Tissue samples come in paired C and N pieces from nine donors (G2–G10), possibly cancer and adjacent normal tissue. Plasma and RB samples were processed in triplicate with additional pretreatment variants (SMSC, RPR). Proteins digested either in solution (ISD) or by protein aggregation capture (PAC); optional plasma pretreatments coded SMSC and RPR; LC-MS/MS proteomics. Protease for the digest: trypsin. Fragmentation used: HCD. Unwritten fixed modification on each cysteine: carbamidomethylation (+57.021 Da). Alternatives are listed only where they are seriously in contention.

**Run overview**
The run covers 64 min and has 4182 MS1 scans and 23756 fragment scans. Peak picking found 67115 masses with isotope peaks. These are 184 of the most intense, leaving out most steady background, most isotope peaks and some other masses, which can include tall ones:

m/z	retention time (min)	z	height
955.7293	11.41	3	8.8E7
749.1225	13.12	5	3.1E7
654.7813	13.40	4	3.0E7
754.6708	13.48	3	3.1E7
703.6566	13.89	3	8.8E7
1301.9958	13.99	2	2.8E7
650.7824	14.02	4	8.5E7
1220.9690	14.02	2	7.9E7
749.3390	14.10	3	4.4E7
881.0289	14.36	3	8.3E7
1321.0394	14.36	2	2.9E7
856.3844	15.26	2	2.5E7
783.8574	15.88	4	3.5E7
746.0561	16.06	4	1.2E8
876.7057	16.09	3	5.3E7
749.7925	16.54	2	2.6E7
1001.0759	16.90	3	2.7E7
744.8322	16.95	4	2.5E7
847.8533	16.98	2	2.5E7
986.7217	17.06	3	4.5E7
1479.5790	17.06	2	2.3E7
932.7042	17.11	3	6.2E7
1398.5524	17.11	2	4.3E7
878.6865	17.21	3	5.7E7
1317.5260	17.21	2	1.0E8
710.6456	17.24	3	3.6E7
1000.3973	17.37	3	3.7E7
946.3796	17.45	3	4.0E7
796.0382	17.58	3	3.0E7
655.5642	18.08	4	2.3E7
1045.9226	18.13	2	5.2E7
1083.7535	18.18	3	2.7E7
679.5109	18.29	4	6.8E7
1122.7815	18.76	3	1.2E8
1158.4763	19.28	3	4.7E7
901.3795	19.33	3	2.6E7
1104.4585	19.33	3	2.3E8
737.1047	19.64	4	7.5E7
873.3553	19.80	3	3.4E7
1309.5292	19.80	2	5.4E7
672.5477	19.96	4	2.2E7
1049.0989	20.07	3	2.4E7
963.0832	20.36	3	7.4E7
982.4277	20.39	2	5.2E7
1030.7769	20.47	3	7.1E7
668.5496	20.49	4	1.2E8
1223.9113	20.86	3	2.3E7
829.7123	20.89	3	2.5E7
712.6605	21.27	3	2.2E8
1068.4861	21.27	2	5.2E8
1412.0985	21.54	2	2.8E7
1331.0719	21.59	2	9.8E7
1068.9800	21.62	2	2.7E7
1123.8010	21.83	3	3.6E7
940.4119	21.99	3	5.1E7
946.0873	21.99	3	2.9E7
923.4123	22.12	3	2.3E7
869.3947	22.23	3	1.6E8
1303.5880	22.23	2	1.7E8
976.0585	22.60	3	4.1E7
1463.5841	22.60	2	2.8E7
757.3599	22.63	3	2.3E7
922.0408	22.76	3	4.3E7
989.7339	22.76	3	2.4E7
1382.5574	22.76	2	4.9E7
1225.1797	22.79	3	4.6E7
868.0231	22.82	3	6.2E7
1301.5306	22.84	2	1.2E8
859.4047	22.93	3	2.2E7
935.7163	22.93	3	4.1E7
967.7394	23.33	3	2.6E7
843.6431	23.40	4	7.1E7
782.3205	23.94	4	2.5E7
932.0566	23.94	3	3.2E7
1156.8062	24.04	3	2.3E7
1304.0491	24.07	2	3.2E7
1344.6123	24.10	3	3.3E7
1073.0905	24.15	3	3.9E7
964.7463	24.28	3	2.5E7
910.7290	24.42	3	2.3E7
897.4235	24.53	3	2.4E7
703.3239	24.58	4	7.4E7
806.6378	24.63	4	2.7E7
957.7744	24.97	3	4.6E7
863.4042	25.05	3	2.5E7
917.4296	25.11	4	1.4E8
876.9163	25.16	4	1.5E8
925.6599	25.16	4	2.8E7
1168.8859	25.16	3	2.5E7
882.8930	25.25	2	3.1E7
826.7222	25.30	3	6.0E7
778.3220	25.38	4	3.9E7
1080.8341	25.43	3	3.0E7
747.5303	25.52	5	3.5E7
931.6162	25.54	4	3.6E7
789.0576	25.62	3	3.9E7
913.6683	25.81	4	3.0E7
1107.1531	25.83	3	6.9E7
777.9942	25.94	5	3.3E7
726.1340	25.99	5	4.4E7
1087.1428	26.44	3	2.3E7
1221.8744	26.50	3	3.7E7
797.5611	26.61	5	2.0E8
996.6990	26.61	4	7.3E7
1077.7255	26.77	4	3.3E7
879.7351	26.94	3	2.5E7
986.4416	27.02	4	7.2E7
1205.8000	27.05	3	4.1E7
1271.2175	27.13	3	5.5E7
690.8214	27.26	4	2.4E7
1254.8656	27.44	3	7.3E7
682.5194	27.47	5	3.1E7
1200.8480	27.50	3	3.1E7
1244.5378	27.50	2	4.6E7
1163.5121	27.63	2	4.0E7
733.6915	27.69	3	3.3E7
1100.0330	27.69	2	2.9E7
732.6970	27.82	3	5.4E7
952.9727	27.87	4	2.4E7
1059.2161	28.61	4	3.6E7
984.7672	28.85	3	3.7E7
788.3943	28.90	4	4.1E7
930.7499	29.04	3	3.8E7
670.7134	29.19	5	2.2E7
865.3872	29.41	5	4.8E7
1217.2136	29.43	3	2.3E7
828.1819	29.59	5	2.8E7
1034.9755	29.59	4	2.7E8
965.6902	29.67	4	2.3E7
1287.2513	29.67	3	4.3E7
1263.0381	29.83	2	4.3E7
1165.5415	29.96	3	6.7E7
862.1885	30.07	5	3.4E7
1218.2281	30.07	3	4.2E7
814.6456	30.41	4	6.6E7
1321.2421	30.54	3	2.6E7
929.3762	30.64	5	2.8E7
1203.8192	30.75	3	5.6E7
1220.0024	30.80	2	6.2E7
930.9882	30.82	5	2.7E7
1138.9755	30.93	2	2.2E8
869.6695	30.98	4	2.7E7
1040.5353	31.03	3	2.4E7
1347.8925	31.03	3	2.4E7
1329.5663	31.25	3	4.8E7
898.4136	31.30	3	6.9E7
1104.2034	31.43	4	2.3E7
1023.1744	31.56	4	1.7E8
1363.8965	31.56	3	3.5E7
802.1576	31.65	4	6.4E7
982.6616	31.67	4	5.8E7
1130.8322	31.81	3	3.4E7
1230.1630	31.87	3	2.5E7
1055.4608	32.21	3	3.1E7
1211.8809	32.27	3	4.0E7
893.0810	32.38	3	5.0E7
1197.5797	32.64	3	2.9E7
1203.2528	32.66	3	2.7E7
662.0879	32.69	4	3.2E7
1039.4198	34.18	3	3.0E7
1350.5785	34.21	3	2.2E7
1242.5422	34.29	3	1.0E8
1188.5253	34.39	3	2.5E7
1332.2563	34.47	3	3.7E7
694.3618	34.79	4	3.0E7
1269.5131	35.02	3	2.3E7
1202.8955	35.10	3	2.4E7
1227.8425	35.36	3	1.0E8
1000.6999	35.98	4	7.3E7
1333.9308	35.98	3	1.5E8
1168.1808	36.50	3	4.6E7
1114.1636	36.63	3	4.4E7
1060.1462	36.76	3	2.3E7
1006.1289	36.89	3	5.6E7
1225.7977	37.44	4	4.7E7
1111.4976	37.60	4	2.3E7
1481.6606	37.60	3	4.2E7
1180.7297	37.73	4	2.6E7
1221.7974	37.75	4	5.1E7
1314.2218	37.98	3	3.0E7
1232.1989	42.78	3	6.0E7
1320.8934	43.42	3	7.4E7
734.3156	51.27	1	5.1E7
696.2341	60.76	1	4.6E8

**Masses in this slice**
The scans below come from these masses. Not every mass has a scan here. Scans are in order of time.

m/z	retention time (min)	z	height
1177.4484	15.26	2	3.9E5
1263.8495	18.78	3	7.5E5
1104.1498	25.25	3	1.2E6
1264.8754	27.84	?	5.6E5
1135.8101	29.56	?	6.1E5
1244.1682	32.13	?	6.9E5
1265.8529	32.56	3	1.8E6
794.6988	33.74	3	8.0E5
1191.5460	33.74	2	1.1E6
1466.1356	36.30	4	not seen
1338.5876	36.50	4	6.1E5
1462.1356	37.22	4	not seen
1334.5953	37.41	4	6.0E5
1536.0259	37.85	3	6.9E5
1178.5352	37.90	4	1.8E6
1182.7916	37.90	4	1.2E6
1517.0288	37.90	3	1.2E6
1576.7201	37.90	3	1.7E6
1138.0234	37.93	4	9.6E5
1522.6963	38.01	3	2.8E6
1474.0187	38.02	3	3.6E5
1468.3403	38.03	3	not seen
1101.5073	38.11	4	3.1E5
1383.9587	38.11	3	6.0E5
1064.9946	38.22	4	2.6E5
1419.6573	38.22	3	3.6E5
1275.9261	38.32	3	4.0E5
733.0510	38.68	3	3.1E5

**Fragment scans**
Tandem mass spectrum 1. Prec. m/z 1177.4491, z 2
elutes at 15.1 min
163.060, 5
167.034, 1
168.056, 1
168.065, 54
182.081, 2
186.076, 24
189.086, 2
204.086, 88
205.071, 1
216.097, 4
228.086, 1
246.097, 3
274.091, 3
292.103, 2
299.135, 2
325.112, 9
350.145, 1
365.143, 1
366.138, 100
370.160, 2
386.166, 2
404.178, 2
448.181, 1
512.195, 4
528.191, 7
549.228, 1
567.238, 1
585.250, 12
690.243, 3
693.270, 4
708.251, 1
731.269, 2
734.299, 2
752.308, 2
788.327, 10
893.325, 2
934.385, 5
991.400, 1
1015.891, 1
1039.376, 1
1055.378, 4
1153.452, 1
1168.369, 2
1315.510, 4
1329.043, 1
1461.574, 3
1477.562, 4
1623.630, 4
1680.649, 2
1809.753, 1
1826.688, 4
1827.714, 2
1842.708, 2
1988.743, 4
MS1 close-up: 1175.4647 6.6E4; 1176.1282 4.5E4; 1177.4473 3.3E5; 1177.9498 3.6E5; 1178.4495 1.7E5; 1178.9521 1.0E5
Peptide: AEQGSEEEGEGEEEEEEGGESK [60%]
Marked peaks: b4 = 386.17 | y14-NH3 = 1477.56 | y15 = 1623.63

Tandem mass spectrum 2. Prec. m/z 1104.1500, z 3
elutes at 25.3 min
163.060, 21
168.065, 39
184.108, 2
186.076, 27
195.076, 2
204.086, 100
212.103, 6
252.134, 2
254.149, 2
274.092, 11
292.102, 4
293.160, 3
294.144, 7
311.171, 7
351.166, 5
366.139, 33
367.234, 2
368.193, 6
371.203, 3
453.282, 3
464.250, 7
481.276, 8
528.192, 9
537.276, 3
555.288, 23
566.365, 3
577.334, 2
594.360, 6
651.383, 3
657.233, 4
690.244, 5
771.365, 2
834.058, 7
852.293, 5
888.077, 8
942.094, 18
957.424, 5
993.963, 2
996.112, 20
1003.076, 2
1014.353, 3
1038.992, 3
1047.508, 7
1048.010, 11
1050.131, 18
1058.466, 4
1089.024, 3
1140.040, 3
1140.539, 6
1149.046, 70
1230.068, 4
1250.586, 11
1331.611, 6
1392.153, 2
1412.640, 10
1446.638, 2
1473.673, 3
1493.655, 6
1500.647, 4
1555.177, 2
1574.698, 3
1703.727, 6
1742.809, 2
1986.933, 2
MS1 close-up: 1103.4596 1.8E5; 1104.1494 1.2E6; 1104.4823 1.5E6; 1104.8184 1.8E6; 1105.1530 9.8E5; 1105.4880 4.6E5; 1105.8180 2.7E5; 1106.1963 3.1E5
Peptide: NPVGLIGAENATGETDPSHSK, glycosylated (about 1216 Da of glycan, composition uncertain) [90%]
Marked peaks: ox HexNAc-2H2O = 168.07 | a2 = 184.11 | ox HexNAc-H2O = 186.08 | b2-NH3 = 195.08 | ox HexNAc = 204.09 | b2 = 212.10 | internal PVG = 254.15 | b3-H2O = 293.16 | b3-NH3 = 294.14 | b3 = 311.17 | b4-NH3 = 351.17 | ox HexHexNAc = 366.14 | internal PVGL = 367.23 | b4 = 368.19 | y3 = 371.20 | a5 = 453.28 | b5-NH3 = 464.25 | b5 = 481.28 | ox Hex2HexNAc = 528.19 | y5-H2O = 537.28 | y5 = 555.29 | a6 = 566.37 | b6-NH3 = 577.33 | b6 = 594.36 | b7 = 651.38 | y7 = 771.37 | Y2^3 = 834.06 | Y3^3 = 888.08 | Y4^3 = 942.09 | y9 = 957.42 | Y5^3 = 996.11 | Y0^2 = 1047.51 | Y0^2 isotope = 1048.01 | y10 = 1058.47 | Y1^2 = 1149.05 | Y2^2 = 1250.59 | Y3^2 = 1331.61 | Y4^2 = 1412.64 | Y5^2 = 1493.66 | y15 = 1500.65

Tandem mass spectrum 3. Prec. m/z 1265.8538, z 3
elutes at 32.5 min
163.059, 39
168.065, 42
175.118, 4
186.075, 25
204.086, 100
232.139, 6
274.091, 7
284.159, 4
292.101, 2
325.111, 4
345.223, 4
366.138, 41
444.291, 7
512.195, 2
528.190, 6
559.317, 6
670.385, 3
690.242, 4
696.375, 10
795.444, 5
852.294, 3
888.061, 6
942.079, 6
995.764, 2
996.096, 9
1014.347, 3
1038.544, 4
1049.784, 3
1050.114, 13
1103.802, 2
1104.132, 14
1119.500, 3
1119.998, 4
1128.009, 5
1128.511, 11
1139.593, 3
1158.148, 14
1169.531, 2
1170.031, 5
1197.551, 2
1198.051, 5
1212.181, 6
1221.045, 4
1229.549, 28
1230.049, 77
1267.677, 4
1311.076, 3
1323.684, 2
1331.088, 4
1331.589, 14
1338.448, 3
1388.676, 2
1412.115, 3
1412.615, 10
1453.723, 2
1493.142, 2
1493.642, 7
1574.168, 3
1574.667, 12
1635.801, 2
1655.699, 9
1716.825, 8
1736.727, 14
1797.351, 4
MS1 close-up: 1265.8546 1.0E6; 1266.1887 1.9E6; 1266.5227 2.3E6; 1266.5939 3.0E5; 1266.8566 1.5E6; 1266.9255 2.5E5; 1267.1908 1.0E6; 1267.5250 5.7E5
Peptide: VTTYCNETM[Oxidation]TGWVHDVLGR with an N-glycan of about 1541 Da, composition not settled [90%]
Marked peaks: ox HexNAc-2H2O = 168.07 | y1 = 175.12 | ox HexNAc-H2O = 186.08 | ox HexNAc = 204.09 | y2 = 232.14 | b3-H2O = 284.16 | y3 = 345.22 | ox HexHexNAc = 366.14 | y4 = 444.29 | ox Hex2HexNAc = 528.19 | y5 = 559.32 | y6 = 696.38 | y7 = 795.44 | Y4^3 = 995.76 | y9 = 1038.54 | Y5^3 = 1049.78 | Y0^2 = 1128.01 | Y0^2 isotope = 1128.51 | y10 = 1139.59 | Y1^2 = 1229.55 | Y1^2 isotope = 1230.05 | Y2^2 = 1331.09 | Y3^2 = 1412.12 | Y4^2 = 1493.14 | Y5^2 = 1574.17

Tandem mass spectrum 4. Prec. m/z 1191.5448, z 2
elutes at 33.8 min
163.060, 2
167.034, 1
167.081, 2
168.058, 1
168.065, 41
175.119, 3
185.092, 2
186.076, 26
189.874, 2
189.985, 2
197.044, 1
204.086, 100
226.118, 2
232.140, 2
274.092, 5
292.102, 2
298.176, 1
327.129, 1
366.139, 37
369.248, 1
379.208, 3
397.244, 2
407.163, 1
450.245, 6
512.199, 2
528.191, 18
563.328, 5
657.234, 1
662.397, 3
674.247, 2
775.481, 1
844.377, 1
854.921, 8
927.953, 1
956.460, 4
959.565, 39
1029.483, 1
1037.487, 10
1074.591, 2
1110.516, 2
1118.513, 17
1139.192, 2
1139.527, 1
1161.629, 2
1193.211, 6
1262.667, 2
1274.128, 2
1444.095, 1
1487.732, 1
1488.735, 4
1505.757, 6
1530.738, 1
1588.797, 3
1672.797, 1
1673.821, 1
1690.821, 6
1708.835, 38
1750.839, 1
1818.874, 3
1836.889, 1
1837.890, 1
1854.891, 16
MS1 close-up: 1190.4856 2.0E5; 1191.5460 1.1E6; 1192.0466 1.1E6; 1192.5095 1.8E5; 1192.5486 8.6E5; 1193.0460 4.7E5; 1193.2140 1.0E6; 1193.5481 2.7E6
Peptide: ENTSDPSLVIAFGR plus an N-glycan near 876 Da; its composition is open [90%]
Marked peaks: internal PS-H2O = 167.08 | ox HexNAc-2H2O = 168.07 | y1 = 175.12 | internal PS = 185.09 | ox HexNAc-H2O = 186.08 | ox HexNAc = 204.09 | y2 = 232.14 | internal PSL = 298.18 | b3-H2O = 327.13 | ox HexHexNAc = 366.14 | y3 = 379.21 | internal PSLV = 397.24 | y4 = 450.25 | ox HexHexNAcFuc = 512.20 | ox Hex2HexNAc = 528.19 | y5 = 563.33 | y6 = 662.40 | y7 = 775.48 | Y1^2 = 854.92 | Y1+Fuc^2 = 927.95 | Y2^2 = 956.46 | y9 = 959.57 | Y2+Fuc^2 = 1029.48 | Y3^2 = 1037.49 | y10 = 1074.59 | Y4^2 = 1118.51 | y11 = 1161.63 | y12 = 1262.67 | Y0 = 1505.76 | Y1 = 1708.84 | Y1+Fuc = 1854.89

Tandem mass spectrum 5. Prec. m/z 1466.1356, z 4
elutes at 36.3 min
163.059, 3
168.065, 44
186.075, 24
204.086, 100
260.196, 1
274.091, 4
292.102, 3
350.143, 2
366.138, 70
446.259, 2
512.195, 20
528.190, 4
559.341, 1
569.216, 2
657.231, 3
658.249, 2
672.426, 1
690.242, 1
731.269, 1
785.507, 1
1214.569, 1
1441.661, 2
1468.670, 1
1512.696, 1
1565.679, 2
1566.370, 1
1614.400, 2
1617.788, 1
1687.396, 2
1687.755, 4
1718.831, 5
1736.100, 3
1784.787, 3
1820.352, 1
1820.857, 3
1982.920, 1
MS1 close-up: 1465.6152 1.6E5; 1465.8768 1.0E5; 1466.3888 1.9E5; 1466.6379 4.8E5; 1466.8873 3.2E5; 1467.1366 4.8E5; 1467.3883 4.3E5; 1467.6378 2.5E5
Peptide: unassigned

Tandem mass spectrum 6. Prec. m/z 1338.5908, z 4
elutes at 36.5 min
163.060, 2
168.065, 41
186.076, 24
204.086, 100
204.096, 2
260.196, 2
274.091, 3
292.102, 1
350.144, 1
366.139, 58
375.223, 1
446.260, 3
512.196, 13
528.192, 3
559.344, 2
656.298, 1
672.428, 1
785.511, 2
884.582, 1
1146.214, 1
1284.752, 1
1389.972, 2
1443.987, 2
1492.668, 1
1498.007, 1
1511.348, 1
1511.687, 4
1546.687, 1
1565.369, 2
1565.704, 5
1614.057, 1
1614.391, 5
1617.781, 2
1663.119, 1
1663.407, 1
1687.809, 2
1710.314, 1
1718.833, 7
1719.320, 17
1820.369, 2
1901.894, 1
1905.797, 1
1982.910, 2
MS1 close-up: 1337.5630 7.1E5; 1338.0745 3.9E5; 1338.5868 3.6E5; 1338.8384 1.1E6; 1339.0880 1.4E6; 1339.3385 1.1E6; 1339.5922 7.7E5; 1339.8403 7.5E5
Peptide: VAENNQPM[Oxidation]NAHSNFTYDASNQVLLIADLK plus an N-glycan near 2118 Da; its composition is open [90%]
Marked peaks: ox HexNAc-2H2O = 168.07 | ox HexNAc-H2O = 186.08 | ox HexNAc = 204.09 | y2 = 260.20 | ox HexHexNAc = 366.14 | y3 = 375.22 | y4 = 446.26 | ox HexHexNAcFuc = 512.20 | ox Hex2HexNAc = 528.19 | y5 = 559.34 | b6 = 656.30 | y6 = 672.43 | y7 = 785.51 | y8 = 884.58 | Y1^3 = 1146.21 | y12 = 1284.75 | Y2^2 = 1820.37

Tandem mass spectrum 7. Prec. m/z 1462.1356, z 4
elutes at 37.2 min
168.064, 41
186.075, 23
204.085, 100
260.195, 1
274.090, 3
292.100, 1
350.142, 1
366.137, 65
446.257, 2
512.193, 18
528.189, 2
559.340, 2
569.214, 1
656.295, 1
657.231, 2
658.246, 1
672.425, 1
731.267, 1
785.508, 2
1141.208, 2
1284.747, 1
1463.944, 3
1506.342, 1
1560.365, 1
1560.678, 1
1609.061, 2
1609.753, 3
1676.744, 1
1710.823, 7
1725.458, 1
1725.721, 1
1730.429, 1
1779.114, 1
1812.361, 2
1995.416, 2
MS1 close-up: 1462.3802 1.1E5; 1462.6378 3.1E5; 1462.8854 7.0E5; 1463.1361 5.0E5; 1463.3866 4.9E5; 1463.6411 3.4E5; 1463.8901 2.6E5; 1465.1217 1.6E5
Peptide: VAENNQPMNAHSN[Glycan:HexNAc6Hex6Fuc1NeuAc1]FTYDASNQVLLIADLK [90%]
Marked peaks: ox HexNAc-2H2O = 168.06 | ox HexNAc-H2O = 186.08 | ox HexNAc = 204.09 | y2 = 260.20 | ox NeuAc-H2O = 274.09 | ox NeuAc = 292.10 | ox HexHexNAc = 366.14 | y4 = 446.26 | ox HexHexNAcFuc = 512.19 | ox Hex2HexNAc = 528.19 | y5 = 559.34 | b6 = 656.30 | ox HexHexNAcNeuAc = 657.23 | y6 = 672.43 | y7 = 785.51 | y12 = 1284.75 | Y1^2 = 1710.82 | Y2^2 = 1812.36

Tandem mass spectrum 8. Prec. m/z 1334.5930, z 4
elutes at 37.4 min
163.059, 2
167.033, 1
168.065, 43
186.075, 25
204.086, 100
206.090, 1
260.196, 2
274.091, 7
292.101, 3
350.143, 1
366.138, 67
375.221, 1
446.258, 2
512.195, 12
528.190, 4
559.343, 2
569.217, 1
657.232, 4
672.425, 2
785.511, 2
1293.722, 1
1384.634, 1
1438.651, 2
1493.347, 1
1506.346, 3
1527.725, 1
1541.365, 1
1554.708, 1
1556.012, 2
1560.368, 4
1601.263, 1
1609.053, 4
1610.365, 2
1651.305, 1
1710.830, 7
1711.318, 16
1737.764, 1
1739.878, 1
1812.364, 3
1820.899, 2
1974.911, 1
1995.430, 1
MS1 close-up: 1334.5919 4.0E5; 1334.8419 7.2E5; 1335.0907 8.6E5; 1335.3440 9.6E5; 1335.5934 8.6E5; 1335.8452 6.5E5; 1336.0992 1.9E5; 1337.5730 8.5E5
Peptide: no peptide assigned

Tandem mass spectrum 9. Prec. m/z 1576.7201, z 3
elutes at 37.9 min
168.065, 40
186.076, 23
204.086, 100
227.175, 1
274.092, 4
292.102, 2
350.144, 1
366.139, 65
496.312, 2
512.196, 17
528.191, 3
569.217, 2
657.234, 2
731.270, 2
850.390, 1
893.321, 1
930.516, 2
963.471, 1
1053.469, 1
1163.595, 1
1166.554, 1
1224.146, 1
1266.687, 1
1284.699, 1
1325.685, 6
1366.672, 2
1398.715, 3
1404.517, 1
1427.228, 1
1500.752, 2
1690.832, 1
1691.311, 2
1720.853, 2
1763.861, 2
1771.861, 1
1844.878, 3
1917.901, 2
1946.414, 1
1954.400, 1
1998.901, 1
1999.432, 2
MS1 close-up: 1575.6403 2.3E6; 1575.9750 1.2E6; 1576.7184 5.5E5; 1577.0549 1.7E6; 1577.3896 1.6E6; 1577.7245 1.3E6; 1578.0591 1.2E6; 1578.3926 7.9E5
Peptide: LLISSLSESPASVSILSQADNTSK with an N-glycan of about 2280 Da, composition not settled, taking the precursor as the M+1 isotope peak [90%]
Marked peaks: ox HexNAc-2H2O = 168.07 | ox HexNAc-H2O = 186.08 | ox HexNAc = 204.09 | b2 = 227.18 | ox HexHexNAc = 366.14 | b5-H2O = 496.31 | ox HexHexNAcFuc = 512.20 | ox Hex2HexNAc = 528.19 | y8 = 850.39 | b9 = 930.52 | y9 = 963.47 | y11 = 1163.60 | Y0^2 = 1224.15 | b13-H2O = 1266.69 | b13 = 1284.70 | Y1^2 = 1325.69 | Y1+Fuc^2 = 1398.72 | Y2^2 = 1427.23 | y15-NH3 = 1500.75

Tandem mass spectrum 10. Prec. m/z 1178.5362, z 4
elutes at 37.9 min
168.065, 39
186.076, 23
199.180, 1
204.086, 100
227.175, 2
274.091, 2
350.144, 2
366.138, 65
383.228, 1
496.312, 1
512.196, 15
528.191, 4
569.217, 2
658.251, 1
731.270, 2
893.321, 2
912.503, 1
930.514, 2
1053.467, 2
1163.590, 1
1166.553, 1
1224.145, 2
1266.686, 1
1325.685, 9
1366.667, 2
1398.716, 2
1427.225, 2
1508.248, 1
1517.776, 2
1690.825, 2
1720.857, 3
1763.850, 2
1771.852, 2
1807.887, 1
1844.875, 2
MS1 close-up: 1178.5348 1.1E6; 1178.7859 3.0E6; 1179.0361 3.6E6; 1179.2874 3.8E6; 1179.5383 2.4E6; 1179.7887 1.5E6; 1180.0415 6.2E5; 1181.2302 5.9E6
Peptide: none found

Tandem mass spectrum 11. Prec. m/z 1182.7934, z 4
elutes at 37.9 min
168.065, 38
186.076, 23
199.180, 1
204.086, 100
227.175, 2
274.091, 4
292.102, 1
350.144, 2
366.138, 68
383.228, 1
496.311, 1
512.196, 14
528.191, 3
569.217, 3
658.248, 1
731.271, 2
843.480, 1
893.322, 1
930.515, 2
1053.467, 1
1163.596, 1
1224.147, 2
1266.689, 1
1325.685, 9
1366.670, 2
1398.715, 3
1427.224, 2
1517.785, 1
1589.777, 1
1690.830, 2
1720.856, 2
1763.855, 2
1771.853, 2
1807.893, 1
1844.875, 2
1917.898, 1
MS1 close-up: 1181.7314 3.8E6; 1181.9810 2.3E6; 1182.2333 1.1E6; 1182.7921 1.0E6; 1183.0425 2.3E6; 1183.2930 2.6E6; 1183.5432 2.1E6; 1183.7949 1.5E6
Peptide: no reliable match

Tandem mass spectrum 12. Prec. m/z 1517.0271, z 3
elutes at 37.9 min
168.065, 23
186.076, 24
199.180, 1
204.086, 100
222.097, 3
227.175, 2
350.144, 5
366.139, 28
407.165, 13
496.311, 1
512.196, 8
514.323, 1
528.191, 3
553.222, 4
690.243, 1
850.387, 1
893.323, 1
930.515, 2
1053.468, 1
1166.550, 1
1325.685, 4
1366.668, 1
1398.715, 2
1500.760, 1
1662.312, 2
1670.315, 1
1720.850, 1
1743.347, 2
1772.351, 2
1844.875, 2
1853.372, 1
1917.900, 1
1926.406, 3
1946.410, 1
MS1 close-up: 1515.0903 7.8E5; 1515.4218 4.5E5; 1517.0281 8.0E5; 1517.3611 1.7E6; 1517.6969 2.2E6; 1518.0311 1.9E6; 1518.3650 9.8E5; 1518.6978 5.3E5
Peptide: no peptide assigned

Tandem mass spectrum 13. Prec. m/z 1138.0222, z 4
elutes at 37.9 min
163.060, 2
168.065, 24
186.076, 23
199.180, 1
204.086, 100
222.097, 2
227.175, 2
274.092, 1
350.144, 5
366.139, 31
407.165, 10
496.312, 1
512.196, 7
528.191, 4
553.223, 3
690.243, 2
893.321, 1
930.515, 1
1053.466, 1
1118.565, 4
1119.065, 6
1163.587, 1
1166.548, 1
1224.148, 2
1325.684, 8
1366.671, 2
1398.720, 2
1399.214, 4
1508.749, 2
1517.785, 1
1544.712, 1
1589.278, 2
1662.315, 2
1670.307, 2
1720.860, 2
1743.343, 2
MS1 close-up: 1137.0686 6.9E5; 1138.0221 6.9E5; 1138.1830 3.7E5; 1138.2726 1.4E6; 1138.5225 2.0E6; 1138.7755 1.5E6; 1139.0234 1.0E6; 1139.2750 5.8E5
Peptide: no reliable match

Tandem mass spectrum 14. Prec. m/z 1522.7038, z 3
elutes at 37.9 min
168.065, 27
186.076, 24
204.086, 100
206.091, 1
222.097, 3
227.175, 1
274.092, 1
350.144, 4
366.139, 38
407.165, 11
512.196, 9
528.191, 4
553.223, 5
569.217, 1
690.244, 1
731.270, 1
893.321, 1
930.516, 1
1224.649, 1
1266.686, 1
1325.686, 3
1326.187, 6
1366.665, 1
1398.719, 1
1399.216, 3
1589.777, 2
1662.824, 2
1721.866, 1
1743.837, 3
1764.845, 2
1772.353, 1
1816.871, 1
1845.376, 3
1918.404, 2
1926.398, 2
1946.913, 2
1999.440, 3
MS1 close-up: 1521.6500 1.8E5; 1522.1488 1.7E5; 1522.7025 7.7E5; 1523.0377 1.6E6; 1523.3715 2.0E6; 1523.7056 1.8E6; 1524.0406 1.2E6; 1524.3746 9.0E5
Peptide: none found

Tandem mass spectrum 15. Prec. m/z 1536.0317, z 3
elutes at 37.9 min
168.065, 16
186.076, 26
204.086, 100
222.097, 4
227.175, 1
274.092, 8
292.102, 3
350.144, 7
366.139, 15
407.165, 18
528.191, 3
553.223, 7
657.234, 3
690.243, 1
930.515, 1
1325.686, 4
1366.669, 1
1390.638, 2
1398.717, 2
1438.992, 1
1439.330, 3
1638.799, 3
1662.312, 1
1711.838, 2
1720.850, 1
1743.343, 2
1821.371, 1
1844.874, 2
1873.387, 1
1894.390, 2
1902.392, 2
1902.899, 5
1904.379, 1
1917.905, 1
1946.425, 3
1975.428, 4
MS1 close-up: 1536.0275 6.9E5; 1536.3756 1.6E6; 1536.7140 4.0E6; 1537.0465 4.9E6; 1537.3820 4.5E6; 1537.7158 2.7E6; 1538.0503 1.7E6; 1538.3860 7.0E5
Peptide: unidentified

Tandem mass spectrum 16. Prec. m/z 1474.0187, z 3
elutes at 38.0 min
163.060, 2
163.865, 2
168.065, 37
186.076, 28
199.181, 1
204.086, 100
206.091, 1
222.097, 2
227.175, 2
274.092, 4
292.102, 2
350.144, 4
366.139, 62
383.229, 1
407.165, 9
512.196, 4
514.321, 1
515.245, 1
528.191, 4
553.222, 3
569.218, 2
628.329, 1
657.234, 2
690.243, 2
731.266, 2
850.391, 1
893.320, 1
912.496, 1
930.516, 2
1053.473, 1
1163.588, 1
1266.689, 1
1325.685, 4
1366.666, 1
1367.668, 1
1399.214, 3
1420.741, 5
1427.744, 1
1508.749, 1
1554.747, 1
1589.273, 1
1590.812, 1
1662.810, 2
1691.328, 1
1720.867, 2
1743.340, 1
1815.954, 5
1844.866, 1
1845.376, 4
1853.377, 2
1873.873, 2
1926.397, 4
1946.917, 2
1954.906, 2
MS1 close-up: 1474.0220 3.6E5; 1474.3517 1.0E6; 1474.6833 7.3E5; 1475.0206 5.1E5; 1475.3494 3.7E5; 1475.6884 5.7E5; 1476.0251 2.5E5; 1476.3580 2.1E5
Peptide: LLISSLSESPASVSILSQADNTSK carrying about 1972 Da of N-glycan of unsettled composition, taking the precursor as the M+1 isotope peak [90%]
Marked peaks: ox HexNAc-2H2O = 168.07 | ox HexNAc-H2O = 186.08 | a2 = 199.18 | ox HexNAc = 204.09 | b2 = 227.18 | ox HexHexNAc = 366.14 | ox HexHexNAcFuc = 512.20 | b5 = 514.32 | ox Hex2HexNAc = 528.19 | y8 = 850.39 | b9-H2O = 912.50 | b9 = 930.52 | y11 = 1163.59 | b13-H2O = 1266.69 | Y1^2 = 1325.69 | y14 = 1420.74 | Y4^2 = 1589.27

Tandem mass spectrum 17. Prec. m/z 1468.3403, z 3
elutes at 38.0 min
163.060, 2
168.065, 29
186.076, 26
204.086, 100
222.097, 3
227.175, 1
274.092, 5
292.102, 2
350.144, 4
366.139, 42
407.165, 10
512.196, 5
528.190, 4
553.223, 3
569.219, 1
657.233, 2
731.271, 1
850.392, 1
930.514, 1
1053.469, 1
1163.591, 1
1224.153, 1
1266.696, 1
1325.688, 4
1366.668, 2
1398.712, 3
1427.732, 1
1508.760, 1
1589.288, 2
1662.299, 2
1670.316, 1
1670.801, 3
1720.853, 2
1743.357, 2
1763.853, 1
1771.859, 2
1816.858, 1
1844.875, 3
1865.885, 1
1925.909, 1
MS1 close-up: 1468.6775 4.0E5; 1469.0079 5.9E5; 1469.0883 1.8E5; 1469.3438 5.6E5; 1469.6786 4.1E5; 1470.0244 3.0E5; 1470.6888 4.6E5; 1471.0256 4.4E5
Peptide: unidentified

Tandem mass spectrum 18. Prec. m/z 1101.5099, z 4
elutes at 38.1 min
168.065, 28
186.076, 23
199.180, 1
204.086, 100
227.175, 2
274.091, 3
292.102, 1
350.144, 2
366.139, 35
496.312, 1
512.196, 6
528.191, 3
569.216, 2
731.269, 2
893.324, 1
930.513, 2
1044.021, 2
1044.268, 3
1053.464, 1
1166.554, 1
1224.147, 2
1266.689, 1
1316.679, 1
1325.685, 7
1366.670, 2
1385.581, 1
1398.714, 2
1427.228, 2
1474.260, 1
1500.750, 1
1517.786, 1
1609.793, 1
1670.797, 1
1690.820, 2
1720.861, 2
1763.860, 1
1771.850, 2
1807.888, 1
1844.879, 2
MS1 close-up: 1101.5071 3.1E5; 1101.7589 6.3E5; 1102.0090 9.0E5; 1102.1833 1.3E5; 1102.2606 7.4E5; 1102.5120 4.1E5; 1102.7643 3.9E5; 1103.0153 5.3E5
Peptide: no reliable match

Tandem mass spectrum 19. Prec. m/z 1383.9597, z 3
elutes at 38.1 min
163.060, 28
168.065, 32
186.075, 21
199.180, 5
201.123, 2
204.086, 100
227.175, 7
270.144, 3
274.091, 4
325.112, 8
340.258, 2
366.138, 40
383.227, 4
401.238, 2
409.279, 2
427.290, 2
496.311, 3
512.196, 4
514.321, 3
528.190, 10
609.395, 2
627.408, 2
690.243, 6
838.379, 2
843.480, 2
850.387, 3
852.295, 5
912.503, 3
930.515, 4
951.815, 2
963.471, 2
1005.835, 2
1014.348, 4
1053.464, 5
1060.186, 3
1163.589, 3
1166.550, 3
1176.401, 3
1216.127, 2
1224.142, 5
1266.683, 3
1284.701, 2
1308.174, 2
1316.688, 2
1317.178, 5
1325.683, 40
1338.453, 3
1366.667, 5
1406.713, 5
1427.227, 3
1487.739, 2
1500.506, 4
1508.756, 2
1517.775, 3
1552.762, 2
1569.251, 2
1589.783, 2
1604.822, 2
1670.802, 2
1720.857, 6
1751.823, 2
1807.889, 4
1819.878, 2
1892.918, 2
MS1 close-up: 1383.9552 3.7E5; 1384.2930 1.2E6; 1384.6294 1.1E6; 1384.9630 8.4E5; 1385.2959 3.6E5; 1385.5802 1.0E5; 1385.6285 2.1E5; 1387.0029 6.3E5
Peptide: LLISSLSESPASVSILSQADNTSK plus an N-glycan near 1703 Da; its composition is open [90%]
Marked peaks: ox HexNAc-2H2O = 168.07 | ox HexNAc-H2O = 186.08 | a2 = 199.18 | internal IS = 201.12 | ox HexNAc = 204.09 | b2 = 227.18 | b3 = 340.26 | ox HexHexNAc = 366.14 | internal LISS = 401.24 | b4-H2O = 409.28 | b4 = 427.29 | b5-H2O = 496.31 | b5 = 514.32 | ox Hex2HexNAc = 528.19 | b6-H2O = 609.40 | b6 = 627.41 | b8 = 843.48 | y8 = 850.39 | b9-H2O = 912.50 | b9 = 930.52 | Y2^3 = 951.82 | y9 = 963.47 | Y3^3 = 1005.84 | y11 = 1163.59 | Y0^2 = 1224.14 | b13-H2O = 1266.68 | b13 = 1284.70 | Y1^2 = 1325.68 | Y2^2 = 1427.23 | y15 = 1517.78 | y16 = 1604.82

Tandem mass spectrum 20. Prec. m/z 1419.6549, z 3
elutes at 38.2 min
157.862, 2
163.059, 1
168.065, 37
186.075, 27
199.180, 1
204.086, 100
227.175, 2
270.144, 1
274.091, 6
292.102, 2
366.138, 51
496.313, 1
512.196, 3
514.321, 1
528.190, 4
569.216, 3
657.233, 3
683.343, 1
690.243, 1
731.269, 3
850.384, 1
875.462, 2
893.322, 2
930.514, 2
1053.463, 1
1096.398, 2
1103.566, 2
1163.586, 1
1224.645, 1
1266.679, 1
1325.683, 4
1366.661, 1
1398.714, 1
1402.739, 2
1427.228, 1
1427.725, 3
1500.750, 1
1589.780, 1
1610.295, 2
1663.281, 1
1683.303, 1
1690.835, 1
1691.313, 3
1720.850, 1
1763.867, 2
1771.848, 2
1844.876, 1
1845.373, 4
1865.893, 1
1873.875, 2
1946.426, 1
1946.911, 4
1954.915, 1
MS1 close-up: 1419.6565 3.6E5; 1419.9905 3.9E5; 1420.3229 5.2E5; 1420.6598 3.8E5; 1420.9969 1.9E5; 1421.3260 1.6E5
Peptide: LLISSLSESPASVSILSQADNTSK with an N-glycan of about 1810 Da, composition not settled [90%]
Marked peaks: ox HexNAc-2H2O = 168.07 | ox HexNAc-H2O = 186.08 | a2 = 199.18 | ox HexNAc = 204.09 | b2 = 227.18 | ox HexHexNAc = 366.14 | b5-H2O = 496.31 | ox HexHexNAcFuc = 512.20 | b5 = 514.32 | ox Hex2HexNAc = 528.19 | y8 = 850.38 | b9 = 930.51 | y11 = 1163.59 | b13-H2O = 1266.68 | Y1^2 = 1325.68 | Y1+Fuc^2 = 1398.71 | Y2^2 = 1427.23 | Y2^2 isotope = 1427.73 | y15-NH3 = 1500.75

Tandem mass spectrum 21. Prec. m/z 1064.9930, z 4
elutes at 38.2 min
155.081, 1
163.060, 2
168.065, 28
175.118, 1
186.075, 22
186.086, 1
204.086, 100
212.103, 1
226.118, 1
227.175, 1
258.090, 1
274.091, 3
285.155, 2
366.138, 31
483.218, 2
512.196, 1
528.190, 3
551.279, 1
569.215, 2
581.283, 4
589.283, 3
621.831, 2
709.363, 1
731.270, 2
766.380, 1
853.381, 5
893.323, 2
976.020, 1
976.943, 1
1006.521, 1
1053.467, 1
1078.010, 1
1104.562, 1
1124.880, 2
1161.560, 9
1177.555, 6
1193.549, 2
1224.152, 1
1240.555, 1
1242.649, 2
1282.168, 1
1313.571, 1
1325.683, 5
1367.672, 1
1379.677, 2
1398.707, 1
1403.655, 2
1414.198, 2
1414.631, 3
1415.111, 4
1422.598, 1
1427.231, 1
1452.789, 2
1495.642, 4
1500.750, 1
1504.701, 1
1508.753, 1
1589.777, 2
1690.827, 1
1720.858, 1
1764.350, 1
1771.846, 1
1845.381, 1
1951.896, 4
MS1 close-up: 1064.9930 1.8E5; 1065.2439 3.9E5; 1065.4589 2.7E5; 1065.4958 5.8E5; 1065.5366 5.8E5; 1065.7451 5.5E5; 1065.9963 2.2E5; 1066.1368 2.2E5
Peptide: unknown

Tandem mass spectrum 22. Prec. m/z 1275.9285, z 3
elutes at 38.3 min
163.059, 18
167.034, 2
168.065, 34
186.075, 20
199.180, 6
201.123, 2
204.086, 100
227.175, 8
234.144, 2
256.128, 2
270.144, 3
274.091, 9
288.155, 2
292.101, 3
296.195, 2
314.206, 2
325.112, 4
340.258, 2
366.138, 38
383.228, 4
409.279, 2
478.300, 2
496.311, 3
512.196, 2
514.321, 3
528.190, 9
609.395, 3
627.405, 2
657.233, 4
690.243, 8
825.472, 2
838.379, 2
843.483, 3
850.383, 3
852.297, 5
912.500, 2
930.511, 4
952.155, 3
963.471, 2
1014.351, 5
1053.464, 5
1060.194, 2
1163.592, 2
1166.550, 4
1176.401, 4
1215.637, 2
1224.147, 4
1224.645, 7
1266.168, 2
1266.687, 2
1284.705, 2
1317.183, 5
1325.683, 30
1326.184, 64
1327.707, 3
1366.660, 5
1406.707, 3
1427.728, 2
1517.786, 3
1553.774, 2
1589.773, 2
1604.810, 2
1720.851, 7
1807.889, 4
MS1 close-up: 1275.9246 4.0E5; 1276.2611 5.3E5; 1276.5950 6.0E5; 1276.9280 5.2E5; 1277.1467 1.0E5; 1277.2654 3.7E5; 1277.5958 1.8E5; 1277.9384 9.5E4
Peptide: LLISSLSESPASVSILSQADNTSK plus an N-glycan near 1378 Da; its composition is open [90%]
Marked peaks: ox HexNAc-2H2O = 168.07 | ox HexNAc-H2O = 186.08 | a2 = 199.18 | internal IS = 201.12 | ox HexNAc = 204.09 | b2 = 227.18 | y2 = 234.14 | internal SPA = 256.13 | internal ISS-H2O = 270.14 | internal ISS = 288.16 | internal LIS-H2O = 296.20 | internal LIS = 314.21 | b3 = 340.26 | ox HexHexNAc = 366.14 | b4-H2O = 409.28 | b5-H2O = 496.31 | b5 = 514.32 | ox Hex2HexNAc = 528.19 | b6-H2O = 609.40 | b6 = 627.41 | b8-H2O = 825.47 | b8 = 843.48 | y8 = 850.38 | b9-H2O = 912.50 | b9 = 930.51 | y9 = 963.47 | y11 = 1163.59 | Y0^2 = 1224.15 | Y0^2 isotope = 1224.65 | b13-H2O = 1266.69 | b13 = 1284.71 | Y1^2 = 1325.68 | Y1^2 isotope = 1326.18 | y15 = 1517.79 | y16 = 1604.81

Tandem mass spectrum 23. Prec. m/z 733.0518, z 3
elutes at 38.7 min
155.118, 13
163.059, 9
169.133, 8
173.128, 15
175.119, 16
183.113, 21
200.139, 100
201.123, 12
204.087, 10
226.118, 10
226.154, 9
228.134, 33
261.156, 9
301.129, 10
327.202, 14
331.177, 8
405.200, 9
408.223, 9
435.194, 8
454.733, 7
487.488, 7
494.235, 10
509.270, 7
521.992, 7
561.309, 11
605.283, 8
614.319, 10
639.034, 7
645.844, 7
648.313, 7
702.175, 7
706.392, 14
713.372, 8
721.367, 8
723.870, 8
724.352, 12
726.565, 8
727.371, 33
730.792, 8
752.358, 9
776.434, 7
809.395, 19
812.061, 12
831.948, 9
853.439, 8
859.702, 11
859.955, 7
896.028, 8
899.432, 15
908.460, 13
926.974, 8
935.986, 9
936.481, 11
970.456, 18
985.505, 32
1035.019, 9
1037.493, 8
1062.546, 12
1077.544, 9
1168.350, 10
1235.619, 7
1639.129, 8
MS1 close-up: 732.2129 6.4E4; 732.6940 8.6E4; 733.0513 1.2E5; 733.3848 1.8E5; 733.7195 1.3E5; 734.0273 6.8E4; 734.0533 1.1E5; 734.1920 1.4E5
Peptide: NLVEQHIQDIVVHYTFNK [99%]
Marked peaks: a2 = 200.14 | b2 = 228.13 | y2 = 261.16 | internal HY = 301.13 | b3 = 327.20 | y6^2 = 405.20 | y3 = 408.22 | y7^2 = 454.73 | internal VEQH = 494.24 | y4 = 509.27 | b6 = 721.37 | p-NH3^3 = 727.37 | y6 = 809.40 | y7 = 908.46 | y15-H2O^2 = 926.97 | y15^2 = 935.99 | y15^2 isotope = 936.48 | y16^2 = 985.51 | b9 = 1077.54

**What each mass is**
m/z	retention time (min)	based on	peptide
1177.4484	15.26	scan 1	AEQGSEEEGEGEEEEEEGGESK (uncertain)
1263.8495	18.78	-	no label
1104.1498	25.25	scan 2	NPVGLIGAENATGETDPSHSK plus an N-glycan near 1216 Da; its composition is open
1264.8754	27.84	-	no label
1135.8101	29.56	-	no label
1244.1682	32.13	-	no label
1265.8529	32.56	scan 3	VTTYCNETM[Oxidation]TGWVHDVLGR, glycosylated (about 1541 Da of glycan, composition uncertain)
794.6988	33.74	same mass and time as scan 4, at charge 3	ENTSDPSLVIAFGR plus an N-glycan near 876 Da; its composition is open
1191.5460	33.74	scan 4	ENTSDPSLVIAFGR plus an N-glycan near 876 Da; its composition is open
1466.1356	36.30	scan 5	no label
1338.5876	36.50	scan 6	VAENNQPM[Oxidation]NAHSNFTYDASNQVLLIADLK carrying about 2118 Da of N-glycan of unsettled composition
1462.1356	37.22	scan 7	VAENNQPMNAHSN[Glycan:HexNAc6Hex6Fuc1NeuAc1]FTYDASNQVLLIADLK
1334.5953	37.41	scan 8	no label
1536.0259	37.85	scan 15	no label
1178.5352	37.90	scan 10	no label
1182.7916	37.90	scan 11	no label
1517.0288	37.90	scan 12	no label
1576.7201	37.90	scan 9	LLISSLSESPASVSILSQADNTSK with an N-glycan of about 2280 Da, composition not settled, taking the precursor as the M+1 isotope peak
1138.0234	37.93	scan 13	no label
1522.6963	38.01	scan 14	no label
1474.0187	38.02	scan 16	LLISSLSESPASVSILSQADNTSK, glycosylated (about 1972 Da of glycan, composition uncertain), taking the precursor as the M+1 isotope peak
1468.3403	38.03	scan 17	no label
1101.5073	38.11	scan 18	no label
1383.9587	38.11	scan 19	LLISSLSESPASVSILSQADNTSK with an N-glycan of about 1703 Da, composition not settled
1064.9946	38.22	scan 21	no label
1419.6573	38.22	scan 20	LLISSLSESPASVSILSQADNTSK carrying about 1810 Da of N-glycan of unsettled composition
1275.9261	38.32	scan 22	LLISSLSESPASVSILSQADNTSK carrying about 1378 Da of N-glycan of unsettled composition
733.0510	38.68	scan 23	NLVEQHIQDIVVHYTFNK